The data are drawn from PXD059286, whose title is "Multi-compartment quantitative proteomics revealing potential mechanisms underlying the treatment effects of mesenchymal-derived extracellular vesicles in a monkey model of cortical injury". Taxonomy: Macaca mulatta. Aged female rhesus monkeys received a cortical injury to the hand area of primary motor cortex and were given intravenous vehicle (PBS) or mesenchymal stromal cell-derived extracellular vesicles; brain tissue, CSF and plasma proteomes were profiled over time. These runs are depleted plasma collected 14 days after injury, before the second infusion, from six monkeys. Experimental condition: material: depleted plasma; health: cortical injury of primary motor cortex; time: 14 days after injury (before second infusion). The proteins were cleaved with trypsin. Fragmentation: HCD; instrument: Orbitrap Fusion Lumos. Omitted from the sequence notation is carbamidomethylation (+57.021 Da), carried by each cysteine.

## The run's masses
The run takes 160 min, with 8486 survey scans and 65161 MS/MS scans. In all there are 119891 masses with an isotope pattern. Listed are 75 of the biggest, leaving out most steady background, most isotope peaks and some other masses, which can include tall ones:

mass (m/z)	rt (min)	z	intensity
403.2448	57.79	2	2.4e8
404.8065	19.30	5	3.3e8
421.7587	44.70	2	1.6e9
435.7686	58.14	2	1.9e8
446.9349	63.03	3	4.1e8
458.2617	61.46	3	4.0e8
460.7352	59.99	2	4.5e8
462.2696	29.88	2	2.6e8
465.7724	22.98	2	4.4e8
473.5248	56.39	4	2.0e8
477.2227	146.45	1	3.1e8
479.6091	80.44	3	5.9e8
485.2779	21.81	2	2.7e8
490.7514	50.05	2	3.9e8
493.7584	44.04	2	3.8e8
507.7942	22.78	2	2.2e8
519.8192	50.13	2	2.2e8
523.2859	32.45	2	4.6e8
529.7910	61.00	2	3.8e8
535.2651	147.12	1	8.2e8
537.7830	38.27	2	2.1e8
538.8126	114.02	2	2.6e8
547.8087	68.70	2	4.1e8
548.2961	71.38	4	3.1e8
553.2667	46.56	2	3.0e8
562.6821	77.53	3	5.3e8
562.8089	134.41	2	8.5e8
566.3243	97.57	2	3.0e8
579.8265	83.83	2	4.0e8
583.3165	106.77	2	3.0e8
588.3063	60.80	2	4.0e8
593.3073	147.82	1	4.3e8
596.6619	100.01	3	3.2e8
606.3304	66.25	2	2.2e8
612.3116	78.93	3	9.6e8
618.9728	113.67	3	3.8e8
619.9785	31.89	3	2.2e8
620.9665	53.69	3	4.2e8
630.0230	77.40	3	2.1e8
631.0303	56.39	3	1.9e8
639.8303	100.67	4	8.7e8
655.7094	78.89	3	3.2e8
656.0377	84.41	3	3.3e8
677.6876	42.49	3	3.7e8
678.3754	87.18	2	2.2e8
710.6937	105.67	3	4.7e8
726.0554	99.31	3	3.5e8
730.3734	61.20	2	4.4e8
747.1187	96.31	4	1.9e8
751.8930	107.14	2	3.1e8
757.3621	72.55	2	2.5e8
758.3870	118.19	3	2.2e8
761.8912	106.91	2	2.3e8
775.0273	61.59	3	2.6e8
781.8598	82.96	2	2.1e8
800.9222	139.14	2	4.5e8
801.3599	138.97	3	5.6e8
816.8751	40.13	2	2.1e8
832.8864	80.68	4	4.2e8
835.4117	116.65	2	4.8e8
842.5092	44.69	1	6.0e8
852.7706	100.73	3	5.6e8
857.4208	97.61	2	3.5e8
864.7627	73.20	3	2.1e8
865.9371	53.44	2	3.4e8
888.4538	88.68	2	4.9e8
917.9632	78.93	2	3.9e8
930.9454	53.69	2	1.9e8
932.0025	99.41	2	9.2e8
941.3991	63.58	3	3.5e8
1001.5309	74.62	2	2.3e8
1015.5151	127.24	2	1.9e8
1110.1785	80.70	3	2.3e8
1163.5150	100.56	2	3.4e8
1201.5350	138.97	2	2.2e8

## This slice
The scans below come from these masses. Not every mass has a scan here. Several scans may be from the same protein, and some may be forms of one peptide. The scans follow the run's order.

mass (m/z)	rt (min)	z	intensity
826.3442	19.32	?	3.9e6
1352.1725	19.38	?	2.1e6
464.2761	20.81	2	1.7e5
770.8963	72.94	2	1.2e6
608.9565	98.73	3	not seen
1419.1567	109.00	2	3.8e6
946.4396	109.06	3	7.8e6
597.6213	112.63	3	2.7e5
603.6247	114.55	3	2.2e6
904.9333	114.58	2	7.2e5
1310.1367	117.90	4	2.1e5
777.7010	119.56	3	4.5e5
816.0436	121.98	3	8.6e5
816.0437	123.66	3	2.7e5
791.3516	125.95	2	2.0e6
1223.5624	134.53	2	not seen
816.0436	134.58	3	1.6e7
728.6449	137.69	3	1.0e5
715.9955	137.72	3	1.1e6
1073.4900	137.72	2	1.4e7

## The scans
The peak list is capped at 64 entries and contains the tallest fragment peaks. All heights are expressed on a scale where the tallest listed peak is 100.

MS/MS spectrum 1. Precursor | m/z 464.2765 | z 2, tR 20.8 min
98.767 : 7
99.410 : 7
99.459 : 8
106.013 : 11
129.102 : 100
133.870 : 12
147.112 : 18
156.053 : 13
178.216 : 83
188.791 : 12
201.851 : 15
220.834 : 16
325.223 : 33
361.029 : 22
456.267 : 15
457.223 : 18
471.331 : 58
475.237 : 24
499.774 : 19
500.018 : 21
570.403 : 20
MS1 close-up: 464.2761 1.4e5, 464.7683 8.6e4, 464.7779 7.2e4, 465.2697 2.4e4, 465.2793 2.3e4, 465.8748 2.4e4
Explained peaks: no assignments
What it could be: no peptide assigned

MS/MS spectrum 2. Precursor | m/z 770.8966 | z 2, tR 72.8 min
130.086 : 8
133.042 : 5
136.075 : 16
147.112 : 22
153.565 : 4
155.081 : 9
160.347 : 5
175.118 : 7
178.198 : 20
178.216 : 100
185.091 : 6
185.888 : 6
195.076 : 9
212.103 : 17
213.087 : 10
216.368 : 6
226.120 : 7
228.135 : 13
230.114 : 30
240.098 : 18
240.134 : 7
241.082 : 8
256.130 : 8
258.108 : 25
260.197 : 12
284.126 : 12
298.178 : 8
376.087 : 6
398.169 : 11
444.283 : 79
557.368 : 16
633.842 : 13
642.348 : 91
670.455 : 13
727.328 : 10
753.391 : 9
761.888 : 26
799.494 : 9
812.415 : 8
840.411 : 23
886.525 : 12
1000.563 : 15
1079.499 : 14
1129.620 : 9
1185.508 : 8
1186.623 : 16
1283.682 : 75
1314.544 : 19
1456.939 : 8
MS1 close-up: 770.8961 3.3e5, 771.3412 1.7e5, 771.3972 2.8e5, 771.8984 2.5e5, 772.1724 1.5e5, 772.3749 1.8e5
Explained peaks: 147.112: y1 +K | 260.197: y2 +L | 444.283: y4 +PS | 557.368: y5 +L | 670.455: y6 +I | 799.494: y7 +E | 886.525: y8 +S | 1000.563: y9 +N | 1129.620: y10 +E | 1186.623: y11 +G | 1283.682: y12 +P | 642.348: y12²⁺ | 258.108: b2 +QE | 130.086: y1-NH3 | 633.842: y12-NH3²⁺ | 240.098: b2-H2O | 241.082: b2-NH3 | 1079.499: b10-H2O | 230.114: a2 | 761.888: parent-H2O²⁺ | 155.081: internal PG | 185.091: internal PS | 284.126: internal EPG | 298.178: internal LPS | 398.169: internal PGEN
What it could be:
1. QEPGENSEILPSLK, almost certain
Source protein: Glutathione peroxidase (GPX3, A0A1D5QUU6)

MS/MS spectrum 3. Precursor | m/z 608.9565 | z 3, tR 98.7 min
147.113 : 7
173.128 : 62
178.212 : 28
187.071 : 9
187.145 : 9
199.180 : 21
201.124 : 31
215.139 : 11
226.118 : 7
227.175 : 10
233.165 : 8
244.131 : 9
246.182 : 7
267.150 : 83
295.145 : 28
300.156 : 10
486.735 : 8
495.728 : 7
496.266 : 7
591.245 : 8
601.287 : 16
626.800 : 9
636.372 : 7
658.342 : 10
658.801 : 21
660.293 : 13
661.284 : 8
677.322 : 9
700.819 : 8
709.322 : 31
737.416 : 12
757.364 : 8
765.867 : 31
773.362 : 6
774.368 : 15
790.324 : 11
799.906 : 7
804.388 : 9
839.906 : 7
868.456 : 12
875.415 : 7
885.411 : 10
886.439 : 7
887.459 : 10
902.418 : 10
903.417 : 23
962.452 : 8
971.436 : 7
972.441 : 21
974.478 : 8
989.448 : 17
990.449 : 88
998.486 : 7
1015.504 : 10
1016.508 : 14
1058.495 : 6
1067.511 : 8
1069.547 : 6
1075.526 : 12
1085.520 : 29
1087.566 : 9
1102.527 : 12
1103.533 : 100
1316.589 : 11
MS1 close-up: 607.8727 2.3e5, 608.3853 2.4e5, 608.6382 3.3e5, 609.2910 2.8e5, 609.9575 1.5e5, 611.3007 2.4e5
Explained peaks: 147.113: y1 +K | 246.182: y2 +V | 636.372: y5 +FDK | 737.416: y6 +T | 868.456: y7 +M | 1015.504: y8 +M[Oxidation] | 601.287: y10²⁺ +GE | 1316.589: y11 +N[Deamidated] | 658.801: y11²⁺ | 709.322: y12²⁺ +T | 765.867: y13²⁺ +L | 295.145: b2 +FF | 998.486: y8-NH3 | 626.800: y11-CH4SO²⁺ | 677.322: y12-CH4SO²⁺ | 700.819: y12-NH3²⁺ | 757.364: y13-NH3²⁺ | 267.150: a2
What it could be:
1. FFLTN[Deamidated]GEM[Oxidation]MTFDKVK, highly likely
2. FFLTN[Deamidated]GEMM[Oxidation]TFDKVK, less likely
Positional isomers that this scan does not fully resolve.
Source protein: Mannose-binding protein C (MBL2, A0A1D5R122)

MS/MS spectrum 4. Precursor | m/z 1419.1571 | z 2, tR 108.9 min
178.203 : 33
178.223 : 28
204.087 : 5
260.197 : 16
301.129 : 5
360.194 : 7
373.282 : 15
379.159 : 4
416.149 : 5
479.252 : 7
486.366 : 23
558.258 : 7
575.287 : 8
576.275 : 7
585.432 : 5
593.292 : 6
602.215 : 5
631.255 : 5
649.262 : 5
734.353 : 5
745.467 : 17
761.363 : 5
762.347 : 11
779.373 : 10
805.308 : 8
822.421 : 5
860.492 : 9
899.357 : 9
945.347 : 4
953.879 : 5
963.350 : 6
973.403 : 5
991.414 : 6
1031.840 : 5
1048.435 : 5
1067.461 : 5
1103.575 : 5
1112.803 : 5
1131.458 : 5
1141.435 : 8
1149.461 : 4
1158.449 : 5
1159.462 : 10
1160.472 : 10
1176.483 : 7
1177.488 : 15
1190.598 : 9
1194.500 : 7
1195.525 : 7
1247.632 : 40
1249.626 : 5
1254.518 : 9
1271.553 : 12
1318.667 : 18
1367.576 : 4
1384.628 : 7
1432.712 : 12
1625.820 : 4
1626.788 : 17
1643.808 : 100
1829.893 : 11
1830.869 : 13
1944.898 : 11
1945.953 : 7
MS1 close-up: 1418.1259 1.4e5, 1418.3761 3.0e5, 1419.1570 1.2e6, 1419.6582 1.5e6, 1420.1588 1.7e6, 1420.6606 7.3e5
Explained peaks: 260.197: y2 +LK | 373.282: y3 +L | 486.366: y4 +L | 585.432: y5 +V | 745.467: y6 +C | 860.492: y7 +D | 1103.575: y9 +NE | 1190.598: y10 +S | 1247.632: y11 +G | 1318.667: y12 +A | 1432.712: y13 +N | 1643.808: y15 +PN | 1829.893: y17 +GE | 1944.898: y18 +D | 479.252: b4 | 593.292: b5 +N | 779.373: b6 +W | 1194.500: b10 | 1626.788: y15-NH3 | 360.194: b3-H2O | 575.287: b5-H2O | 576.275: b5-NH3 | 761.363: b6-H2O | 762.347: b6-NH3 | 991.414: b8-NH3 | 1048.435: b9-NH3 | 1176.483: b10-H2O | 1177.488: b10-NH3 | 301.129: internal NW | 379.159: internal YTN
What it could be:
1. LTYTNWNDGEPNNAGSNEDCVLLLK, almost certain
Source protein: Mannose-binding protein C (MBL2, A0A1D5R122)

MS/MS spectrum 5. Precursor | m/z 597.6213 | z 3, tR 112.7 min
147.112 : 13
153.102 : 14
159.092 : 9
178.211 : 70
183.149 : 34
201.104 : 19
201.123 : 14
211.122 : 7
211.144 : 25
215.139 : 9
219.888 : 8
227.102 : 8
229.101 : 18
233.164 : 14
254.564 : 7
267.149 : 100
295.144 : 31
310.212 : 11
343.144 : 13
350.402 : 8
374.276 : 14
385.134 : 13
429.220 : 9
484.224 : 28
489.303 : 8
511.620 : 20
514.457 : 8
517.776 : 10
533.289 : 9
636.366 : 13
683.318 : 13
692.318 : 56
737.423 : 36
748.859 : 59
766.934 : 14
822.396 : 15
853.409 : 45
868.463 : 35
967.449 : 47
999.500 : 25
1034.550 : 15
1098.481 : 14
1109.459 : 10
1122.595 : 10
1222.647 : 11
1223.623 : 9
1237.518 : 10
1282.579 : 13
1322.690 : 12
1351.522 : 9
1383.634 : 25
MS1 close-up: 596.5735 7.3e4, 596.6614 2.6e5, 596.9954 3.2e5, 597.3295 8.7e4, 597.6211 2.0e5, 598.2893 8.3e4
Compared with scan 3, this peptide measures about 34.01 Da lighter. Shared peaks include that scan's b2, y1, y5, y6 and y7. Moved by the same mass, divided by the ion's charge: that scan's y11 to 1282.579, y12²⁺ to 692.318, y13²⁺ to 748.859.
Explained peaks: 147.112: y1 +K | 374.276: y3 +KV | 489.303: y4 +D | 636.366: y5 +F | 737.423: y6 +T | 868.463: y7 +M | 999.500: y8 +M | 1282.579: y11 +N[Ammonia-loss]GE | 1383.634: y12 +T | 692.318: y12²⁺ | 748.859: y13²⁺ +L | 822.396: y14²⁺ +F | 295.144: b2 +FF | 683.318: y12-H2O²⁺ | 267.149: a2 | 215.139: internal LT | 385.134: internal TN[Ammonia-loss]GE
What it could be:
1. FFLTN[Ammonia-loss]GEMMTFDKVK, more likely than not
Source protein: Mannose-binding protein C (MBL2, A0A1D5R122), if the peptide is right

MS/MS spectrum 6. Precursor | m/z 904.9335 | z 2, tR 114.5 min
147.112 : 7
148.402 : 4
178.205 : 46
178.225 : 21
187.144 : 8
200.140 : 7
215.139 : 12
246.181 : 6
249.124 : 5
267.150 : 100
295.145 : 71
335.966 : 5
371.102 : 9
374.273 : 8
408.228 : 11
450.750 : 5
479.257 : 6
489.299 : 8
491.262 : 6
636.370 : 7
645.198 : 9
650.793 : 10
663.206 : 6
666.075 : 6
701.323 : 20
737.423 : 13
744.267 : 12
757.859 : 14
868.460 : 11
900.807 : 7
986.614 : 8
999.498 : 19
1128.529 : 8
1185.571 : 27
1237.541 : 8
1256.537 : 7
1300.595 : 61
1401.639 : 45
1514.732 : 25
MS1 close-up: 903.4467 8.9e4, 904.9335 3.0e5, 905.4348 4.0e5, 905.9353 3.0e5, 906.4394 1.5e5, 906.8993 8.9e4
Compared with scan 3, this peptide measures about 16.00 Da lighter. Recurring here: scan 3's b2, y1, y2, y5, y6 and y7. Shifted by that mass, divided by the ion's charge: that scan's y8 to 999.498, y11 to 1300.595, y11²⁺ to 650.793, y12²⁺ to 701.323, y13²⁺ to 757.859.
Explained peaks: 147.112: y1 +K | 246.181: y2 +V | 374.273: y3 +K | 489.299: y4 +D | 636.370: y5 +F | 737.423: y6 +T | 868.460: y7 +M | 999.498: y8 +M | 1128.529: y9 +E | 1185.571: y10 +G | 1300.595: y11 +N[Deamidated] | 650.793: y11²⁺ | 1401.639: y12 +T | 701.323: y12²⁺ | 1514.732: y13 +L | 757.859: y13²⁺ | 295.145: b2 +FF | 408.228: b3 +L | 491.262: b4-H2O | 267.150: a2 | 187.144: internal LT-CO | 215.139: internal LT | 249.124: internal TF
What it could be:
1. FFLTN[Deamidated]GEMMTFDKVK, almost certain
Source protein: Mannose-binding protein C (MBL2, A0A1D5R122)

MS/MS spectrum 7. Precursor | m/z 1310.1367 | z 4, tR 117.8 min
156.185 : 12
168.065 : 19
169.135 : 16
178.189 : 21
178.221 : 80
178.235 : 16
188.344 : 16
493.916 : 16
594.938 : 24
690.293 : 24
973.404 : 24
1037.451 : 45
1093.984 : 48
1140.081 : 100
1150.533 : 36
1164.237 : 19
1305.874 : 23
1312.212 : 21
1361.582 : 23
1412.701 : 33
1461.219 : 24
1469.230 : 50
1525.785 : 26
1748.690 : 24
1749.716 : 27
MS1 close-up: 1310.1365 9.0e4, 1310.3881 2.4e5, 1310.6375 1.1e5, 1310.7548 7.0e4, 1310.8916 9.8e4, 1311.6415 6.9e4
Explained peaks: no assignments
What it could be: no peptide assigned

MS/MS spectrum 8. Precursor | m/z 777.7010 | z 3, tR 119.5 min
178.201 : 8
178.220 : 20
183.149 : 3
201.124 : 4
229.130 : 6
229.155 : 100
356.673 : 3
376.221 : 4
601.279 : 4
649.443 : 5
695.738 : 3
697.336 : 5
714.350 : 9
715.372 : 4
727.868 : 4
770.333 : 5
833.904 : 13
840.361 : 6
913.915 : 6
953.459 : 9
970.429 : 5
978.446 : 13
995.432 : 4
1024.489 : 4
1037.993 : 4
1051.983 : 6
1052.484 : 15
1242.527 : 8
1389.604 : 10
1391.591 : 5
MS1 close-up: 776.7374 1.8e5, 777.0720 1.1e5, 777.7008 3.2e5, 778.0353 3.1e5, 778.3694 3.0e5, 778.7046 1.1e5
Explained peaks: 229.155: y2 +PI | 376.221: y3 +F | 601.279: b5 | 714.350: b6 +I | 833.904: b15²⁺ | 913.915: b16²⁺ +C | 978.446: b17²⁺ +E | 1051.983: b18²⁺ +F | 697.336: b6-NH3 | 1052.484: b18²⁺ iso1
What it could be:
1. GKWNDIPCSSSHLALCEFPI, highly likely
Source protein: Mannose-binding protein C (MBL2, A0A1D5R122)

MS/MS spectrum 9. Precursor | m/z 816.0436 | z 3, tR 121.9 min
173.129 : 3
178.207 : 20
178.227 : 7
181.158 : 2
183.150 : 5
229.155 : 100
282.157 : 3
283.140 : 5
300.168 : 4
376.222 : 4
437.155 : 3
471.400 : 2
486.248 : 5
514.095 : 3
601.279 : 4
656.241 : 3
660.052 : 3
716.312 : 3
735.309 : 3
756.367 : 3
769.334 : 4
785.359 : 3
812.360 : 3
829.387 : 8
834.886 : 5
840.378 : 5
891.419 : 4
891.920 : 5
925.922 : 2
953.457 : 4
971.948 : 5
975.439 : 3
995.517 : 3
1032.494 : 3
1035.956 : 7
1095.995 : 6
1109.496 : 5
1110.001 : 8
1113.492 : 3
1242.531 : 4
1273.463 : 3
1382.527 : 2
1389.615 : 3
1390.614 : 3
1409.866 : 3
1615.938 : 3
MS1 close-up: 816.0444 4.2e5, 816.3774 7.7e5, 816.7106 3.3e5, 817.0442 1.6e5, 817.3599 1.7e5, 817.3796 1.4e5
Compared with scan 8, the neutral mass is about 115.03 Da heavier. The peaks in common include scan 8's y2 and y3. Moved by the same mass, divided by the ion's charge: scan 8's b5 to 716.312 (b6 here), b6 to 829.387 (b7 here), b15²⁺ to 891.419 (b16²⁺ here), b17²⁺ to 1035.956 (b18²⁺ here), b18²⁺ to 1109.496 (b19²⁺ here).
Explained peaks: 229.155: y2 +PI | 376.222: y3 +F | 300.168: b3 +NGK | 486.248: b4 +W | 601.279: b5 +N[Deamidated] | 716.312: b6 +D | 829.387: b7 +I | 834.886: b15²⁺ | 891.419: b16²⁺ +L | 1035.956: b18²⁺ +CE | 1109.496: b19²⁺ +F | 971.948: y17-H2O²⁺ | 282.157: b3-H2O | 283.140: b3-NH3 | 812.360: b7-NH3 | 1242.531: b11-H2O | 891.920: b16²⁺ iso1 | 1110.001: b19²⁺ iso1
What it could be:
1. NGKWN[Deamidated]DIPCSSSHLALCEFPI, highly likely
Source protein: Mannose-binding protein C (MBL2, A0A1D5R122)

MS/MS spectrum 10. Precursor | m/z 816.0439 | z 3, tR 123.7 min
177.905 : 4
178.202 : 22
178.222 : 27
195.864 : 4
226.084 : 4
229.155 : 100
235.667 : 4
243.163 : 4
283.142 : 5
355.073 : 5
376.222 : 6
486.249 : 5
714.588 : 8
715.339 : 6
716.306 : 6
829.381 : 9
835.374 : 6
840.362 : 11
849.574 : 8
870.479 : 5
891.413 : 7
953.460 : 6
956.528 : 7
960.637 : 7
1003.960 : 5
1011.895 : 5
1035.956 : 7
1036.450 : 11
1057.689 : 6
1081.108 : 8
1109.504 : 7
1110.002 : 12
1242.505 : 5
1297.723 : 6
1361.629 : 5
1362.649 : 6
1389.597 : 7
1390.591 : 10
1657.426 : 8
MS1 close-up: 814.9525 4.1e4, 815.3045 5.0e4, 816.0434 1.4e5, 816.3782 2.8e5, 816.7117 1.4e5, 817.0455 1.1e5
Same precursor as scan 9, but 2 min later. A modification may sit on another residue here, which would move the fragments between the two sites. Shared peaks include that scan's b6, b7, b16²⁺, b18²⁺, b19²⁺, y2 and y3.
Explained peaks: 229.155: y2 +PI | 376.222: y3 +F | 716.306: b6 | 829.381: b7 +I | 891.413: b16²⁺ | 1035.956: b18²⁺ +CE | 1109.504: b19²⁺ +F | 283.142: b3-H2O | 1242.505: b11-H2O | 486.249: internal GKWN | 1036.450: b18²⁺ iso1 | 1110.002: b19²⁺ iso1
What it could be:
1. N[Deamidated]GKWNDIPCSSSHLALCEFPI, about even
2. NGKWN[Deamidated]DIPCSSSHLALCEFPI, less likely
Positional isomers that this scan does not fully resolve.
Source protein: Mannose-binding protein C (MBL2, A0A1D5R122)

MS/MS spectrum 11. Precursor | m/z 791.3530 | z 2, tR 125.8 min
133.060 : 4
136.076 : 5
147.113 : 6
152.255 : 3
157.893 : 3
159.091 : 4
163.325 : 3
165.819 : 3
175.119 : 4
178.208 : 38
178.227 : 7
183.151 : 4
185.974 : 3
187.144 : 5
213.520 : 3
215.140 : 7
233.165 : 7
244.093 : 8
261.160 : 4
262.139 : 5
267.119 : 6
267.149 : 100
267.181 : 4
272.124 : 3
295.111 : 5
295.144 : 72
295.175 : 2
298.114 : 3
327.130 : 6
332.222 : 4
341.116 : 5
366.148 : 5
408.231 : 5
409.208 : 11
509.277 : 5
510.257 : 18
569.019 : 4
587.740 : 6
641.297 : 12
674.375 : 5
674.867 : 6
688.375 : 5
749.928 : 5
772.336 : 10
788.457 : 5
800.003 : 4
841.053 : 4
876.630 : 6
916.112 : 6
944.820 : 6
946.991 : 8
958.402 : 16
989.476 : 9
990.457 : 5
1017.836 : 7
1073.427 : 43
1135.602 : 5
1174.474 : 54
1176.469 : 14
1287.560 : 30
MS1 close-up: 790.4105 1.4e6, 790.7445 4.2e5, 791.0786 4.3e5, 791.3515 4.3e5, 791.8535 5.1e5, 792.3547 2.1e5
Relative to scan 6, this peptide measures about 227.16 Da lighter. Shared peaks include scan 6's b2, b3 and y1. Moved by the same mass: that scan's y4 to 262.139 (y2 here), y5 to 409.208 (y3 here), y6 to 510.257 (y4 here), y7 to 641.297 (y5 here), y8 to 772.336 (y6 here).
Explained peaks: 147.113: y1 +K | 262.139: y2 +D | 409.208: y3 +F | 510.257: y4 +T | 641.297: y5 +M | 772.336: y6 +M | 958.402: y8 +GE | 1073.427: y9 +N[Deamidated] | 1174.474: y10 +T | 587.740: y10²⁺ | 1287.560: y11 +L | 295.144: b2 +FF | 408.231: b3 +L | 509.277: b4 +T | 267.149: a2 | 187.144: internal LT-CO | 215.140: internal LT | 233.165: internal FL-CO | 261.160: internal FL
What it could be:
1. FFLTN[Deamidated]GEMMTFDK, almost certain
Source protein: Mannose-binding protein C (MBL2, A0A1D5R122)

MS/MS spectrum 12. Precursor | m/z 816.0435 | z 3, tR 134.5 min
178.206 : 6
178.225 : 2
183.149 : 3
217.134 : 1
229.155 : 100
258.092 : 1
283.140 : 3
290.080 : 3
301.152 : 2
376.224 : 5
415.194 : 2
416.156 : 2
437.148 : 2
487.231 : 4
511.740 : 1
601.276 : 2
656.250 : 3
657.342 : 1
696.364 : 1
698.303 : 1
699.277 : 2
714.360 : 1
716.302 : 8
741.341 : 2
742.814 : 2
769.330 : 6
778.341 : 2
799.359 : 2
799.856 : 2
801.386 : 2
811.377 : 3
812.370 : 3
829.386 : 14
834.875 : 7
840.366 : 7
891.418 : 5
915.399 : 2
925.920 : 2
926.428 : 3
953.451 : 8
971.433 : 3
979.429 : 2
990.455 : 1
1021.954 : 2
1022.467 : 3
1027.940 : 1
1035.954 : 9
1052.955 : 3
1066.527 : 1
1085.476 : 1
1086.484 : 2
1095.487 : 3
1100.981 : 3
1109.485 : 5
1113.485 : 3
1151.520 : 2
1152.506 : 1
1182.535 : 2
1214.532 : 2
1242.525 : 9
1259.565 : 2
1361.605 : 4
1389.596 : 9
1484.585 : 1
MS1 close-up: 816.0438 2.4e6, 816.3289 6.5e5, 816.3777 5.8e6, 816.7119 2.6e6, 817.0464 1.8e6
The same precursor as scan 9, but 13 min later. A modification may sit on another residue here, which would move the fragments between the two sites. Shared peaks include scan 9's b6, b7, b15²⁺, b16²⁺, b18²⁺, b19²⁺, y2 and y3.
Explained peaks: 229.155: y2 +PI | 376.224: y3 +F | 301.152: b3 +N[Deamidated]GK | 487.231: b4 +W | 601.276: b5 +N | 716.302: b6 +D | 829.386: b7 +I | 415.194: b7²⁺ | 926.428: b8 +P | 742.814: b13²⁺ | 799.359: b14²⁺ +L | 834.875: b15²⁺ +A | 891.418: b16²⁺ +L | 971.433: b17²⁺ +C | 1035.954: b18²⁺ +E | 1109.485: b19²⁺ +F | 283.140: b3-H2O | 699.277: b6-NH3 | 811.377: b7-H2O | 1242.525: b11-H2O | 1100.981: b19-NH3²⁺ | 801.386: a7 | 258.092: internal PC | 290.080: internal CE | 416.156: internal WND | 437.148: internal CEF | 656.250: internal PCSSSH | 799.856: b14²⁺ iso1
What it could be:
1. N[Deamidated]GKWNDIPCSSSHLALCEFPI, highly likely
Source protein: Mannose-binding protein C (MBL2, A0A1D5R122)

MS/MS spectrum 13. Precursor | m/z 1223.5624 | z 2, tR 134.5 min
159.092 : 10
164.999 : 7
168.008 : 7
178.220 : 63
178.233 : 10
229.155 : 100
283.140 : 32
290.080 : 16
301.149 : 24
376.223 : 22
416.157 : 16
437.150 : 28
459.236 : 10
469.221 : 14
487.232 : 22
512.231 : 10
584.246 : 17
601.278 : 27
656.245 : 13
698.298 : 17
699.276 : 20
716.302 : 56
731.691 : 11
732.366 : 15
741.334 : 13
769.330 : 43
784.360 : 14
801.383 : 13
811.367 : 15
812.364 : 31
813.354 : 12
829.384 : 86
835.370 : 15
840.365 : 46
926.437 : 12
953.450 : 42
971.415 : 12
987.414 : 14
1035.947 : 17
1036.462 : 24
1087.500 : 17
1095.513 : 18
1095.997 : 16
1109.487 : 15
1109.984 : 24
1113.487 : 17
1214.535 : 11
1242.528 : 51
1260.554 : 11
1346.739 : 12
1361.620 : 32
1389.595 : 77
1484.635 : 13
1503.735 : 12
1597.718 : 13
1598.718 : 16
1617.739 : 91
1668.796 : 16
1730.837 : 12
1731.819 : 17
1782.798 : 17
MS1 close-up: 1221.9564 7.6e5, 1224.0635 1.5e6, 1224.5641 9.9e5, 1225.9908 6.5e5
Same neutral mass as scan 9, in a different charge state, but 13 min later. A modification may sit on another residue here, which would move the fragments between the two sites. The peaks in common include that scan's b5, b6, b7, b18²⁺, b19²⁺, y2 and y3.
Explained peaks: 229.155: y2 +PI | 376.223: y3 +F | 1617.739: y14 | 1730.837: y15 +I | 301.149: b3 +N[Deamidated]GK | 487.232: b4 +W | 601.278: b5 +N | 716.302: b6 +D | 829.384: b7 +I | 926.437: b8 +P | 1260.554: b11 +CSS | 1484.635: b13 +SH | 1597.718: b14 +L | 971.415: b17²⁺ +ALC | 1035.947: b18²⁺ +E | 1109.487: b19²⁺ +F | 283.140: b3-H2O | 469.221: b4-H2O | 584.246: b5-NH3 | 698.298: b6-H2O | 699.276: b6-NH3 | 811.367: b7-H2O | 812.364: b7-NH3 | 1242.528: b11-H2O | 459.236: a4 | 1214.535: parent-H2O²⁺ | 290.080: internal CE | 416.157: internal WND | 437.150: internal CEF | 656.245: internal PCSSSH | 159.092: Imm-W | 1109.984: b19²⁺ iso1 | 1598.718: b14 iso1
What it could be:
1. N[Deamidated]GKWNDIPCSSSHLALCEFPI, almost certain
Source protein: Mannose-binding protein C (MBL2, A0A1D5R122)

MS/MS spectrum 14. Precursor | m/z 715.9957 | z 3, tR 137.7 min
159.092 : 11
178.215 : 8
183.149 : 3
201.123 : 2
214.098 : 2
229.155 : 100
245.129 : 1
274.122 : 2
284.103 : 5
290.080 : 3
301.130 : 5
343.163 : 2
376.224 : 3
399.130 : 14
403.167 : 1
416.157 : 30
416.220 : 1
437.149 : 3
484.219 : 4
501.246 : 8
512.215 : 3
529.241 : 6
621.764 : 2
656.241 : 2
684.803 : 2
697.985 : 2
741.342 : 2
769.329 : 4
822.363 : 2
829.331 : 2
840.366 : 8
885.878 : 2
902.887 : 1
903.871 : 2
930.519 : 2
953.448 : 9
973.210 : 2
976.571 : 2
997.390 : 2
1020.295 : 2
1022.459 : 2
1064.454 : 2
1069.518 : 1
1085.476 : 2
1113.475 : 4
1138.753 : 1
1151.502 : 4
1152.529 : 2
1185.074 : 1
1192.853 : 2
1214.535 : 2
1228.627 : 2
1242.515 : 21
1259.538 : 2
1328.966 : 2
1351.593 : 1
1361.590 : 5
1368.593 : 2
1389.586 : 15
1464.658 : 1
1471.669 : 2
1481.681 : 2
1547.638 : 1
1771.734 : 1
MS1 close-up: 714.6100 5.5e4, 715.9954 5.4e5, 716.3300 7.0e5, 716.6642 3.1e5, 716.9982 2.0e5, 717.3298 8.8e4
Compared with scan 8, this peptide measures about 185.12 Da lighter. Shared peaks include that scan's y2 and y3. Shifted by that mass, divided by the ion's charge: that scan's b5 to 416.157 (b3 here), b6 to 529.241 (b4 here), b15²⁺ to 741.342 (b13²⁺ here), b17²⁺ to 885.878 (b15²⁺ here).
Explained peaks: 229.155: y2 +PI | 376.224: y3 +F | 301.130: b2 +WN | 416.157: b3 +D | 529.241: b4 +I | 1368.593: b12 | 684.803: b12²⁺ | 1481.681: b13 +L | 741.342: b13²⁺ | 885.878: b15²⁺ +CE | 284.103: b2-NH3 | 399.130: b3-NH3 | 512.215: b4-NH3 | 1464.658: b13-NH3 | 501.246: a4 | 245.129: internal FP | 274.122: internal LC | 290.080: internal CE | 343.163: internal NDI | 403.167: internal LCE | 437.149: internal CEF | 656.241: internal PCSSSH | 159.092: Imm-W
What it could be:
1. WNDIPCSSSHLALCEFPI, highly likely
Source protein: Mannose-binding protein C (MBL2, A0A1D5R122)

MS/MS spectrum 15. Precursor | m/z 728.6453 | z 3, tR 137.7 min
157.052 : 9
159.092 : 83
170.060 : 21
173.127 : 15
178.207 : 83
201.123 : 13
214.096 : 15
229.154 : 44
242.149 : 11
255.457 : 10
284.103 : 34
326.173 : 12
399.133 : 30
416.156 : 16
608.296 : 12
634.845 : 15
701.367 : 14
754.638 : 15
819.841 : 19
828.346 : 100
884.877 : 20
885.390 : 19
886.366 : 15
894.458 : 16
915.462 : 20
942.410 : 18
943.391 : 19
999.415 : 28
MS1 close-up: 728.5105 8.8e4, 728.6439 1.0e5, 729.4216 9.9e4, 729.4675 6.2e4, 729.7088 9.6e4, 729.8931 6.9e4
Explained peaks: 229.154: y2 +PI | 828.346: y14²⁺ | 884.877: y15²⁺ +I | 942.410: y16²⁺ +D | 999.415: y17²⁺ +N | 416.156: b3 +WND | 284.103: b2-NH3 | 399.133: b3-NH3 | 326.173: internal DIP | 159.092: Imm-W
What it could be:
1. WNDIPCSSSHLALCEFPI and a calcium ion in place of two protons (+37.947 Da), position not fixed by the fragments, about even
Source protein: Mannose-binding protein C (MBL2, A0A1D5R122), if the peptide is right

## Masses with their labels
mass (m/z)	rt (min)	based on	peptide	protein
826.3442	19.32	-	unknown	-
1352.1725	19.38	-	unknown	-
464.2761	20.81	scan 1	unknown	-
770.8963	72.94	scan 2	QEPGENSEILPSLK	GPX3
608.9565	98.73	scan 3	FFLTN[Deamidated]GEM[Oxidation]MTFDKVK (site uncertain)	MBL2
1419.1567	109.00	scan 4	LTYTNWNDGEPNNAGSNEDCVLLLK	MBL2
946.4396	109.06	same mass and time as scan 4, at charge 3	LTYTNWNDGEPNNAGSNEDCVLLLK	MBL2
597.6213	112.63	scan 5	FFLTN[Ammonia-loss]GEMMTFDKVK (uncertain)	MBL2, if the peptide is right
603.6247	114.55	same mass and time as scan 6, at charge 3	FFLTN[Deamidated]GEMMTFDKVK	MBL2
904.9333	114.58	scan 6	FFLTN[Deamidated]GEMMTFDKVK	MBL2
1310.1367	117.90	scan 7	unknown	-
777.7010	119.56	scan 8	GKWNDIPCSSSHLALCEFPI	MBL2
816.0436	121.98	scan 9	NGKWN[Deamidated]DIPCSSSHLALCEFPI	MBL2
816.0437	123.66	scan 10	N[Deamidated]GKWNDIPCSSSHLALCEFPI (site uncertain)	MBL2
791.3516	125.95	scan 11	FFLTN[Deamidated]GEMMTFDK	MBL2
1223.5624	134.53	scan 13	N[Deamidated]GKWNDIPCSSSHLALCEFPI	MBL2
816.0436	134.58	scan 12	N[Deamidated]GKWNDIPCSSSHLALCEFPI	MBL2
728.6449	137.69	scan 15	WNDIPCSSSHLALCEFPI with a calcium ion in place of two protons (+37.947 Da); the site is not settled (only a guess)	MBL2, if the peptide is right
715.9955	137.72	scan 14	WNDIPCSSSHLALCEFPI	MBL2
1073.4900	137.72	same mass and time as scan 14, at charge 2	WNDIPCSSSHLALCEFPI	MBL2

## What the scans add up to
- Scans 3, 4, 6, 8, 9, 10, 11, 12, 13 and 14: 6 peptides of Mannose-binding protein C (MBL2, A0A1D5R122). These scans cover residues 145-159 and 210-255 of its 255 residues. Scans 5 and 15 may belong here too.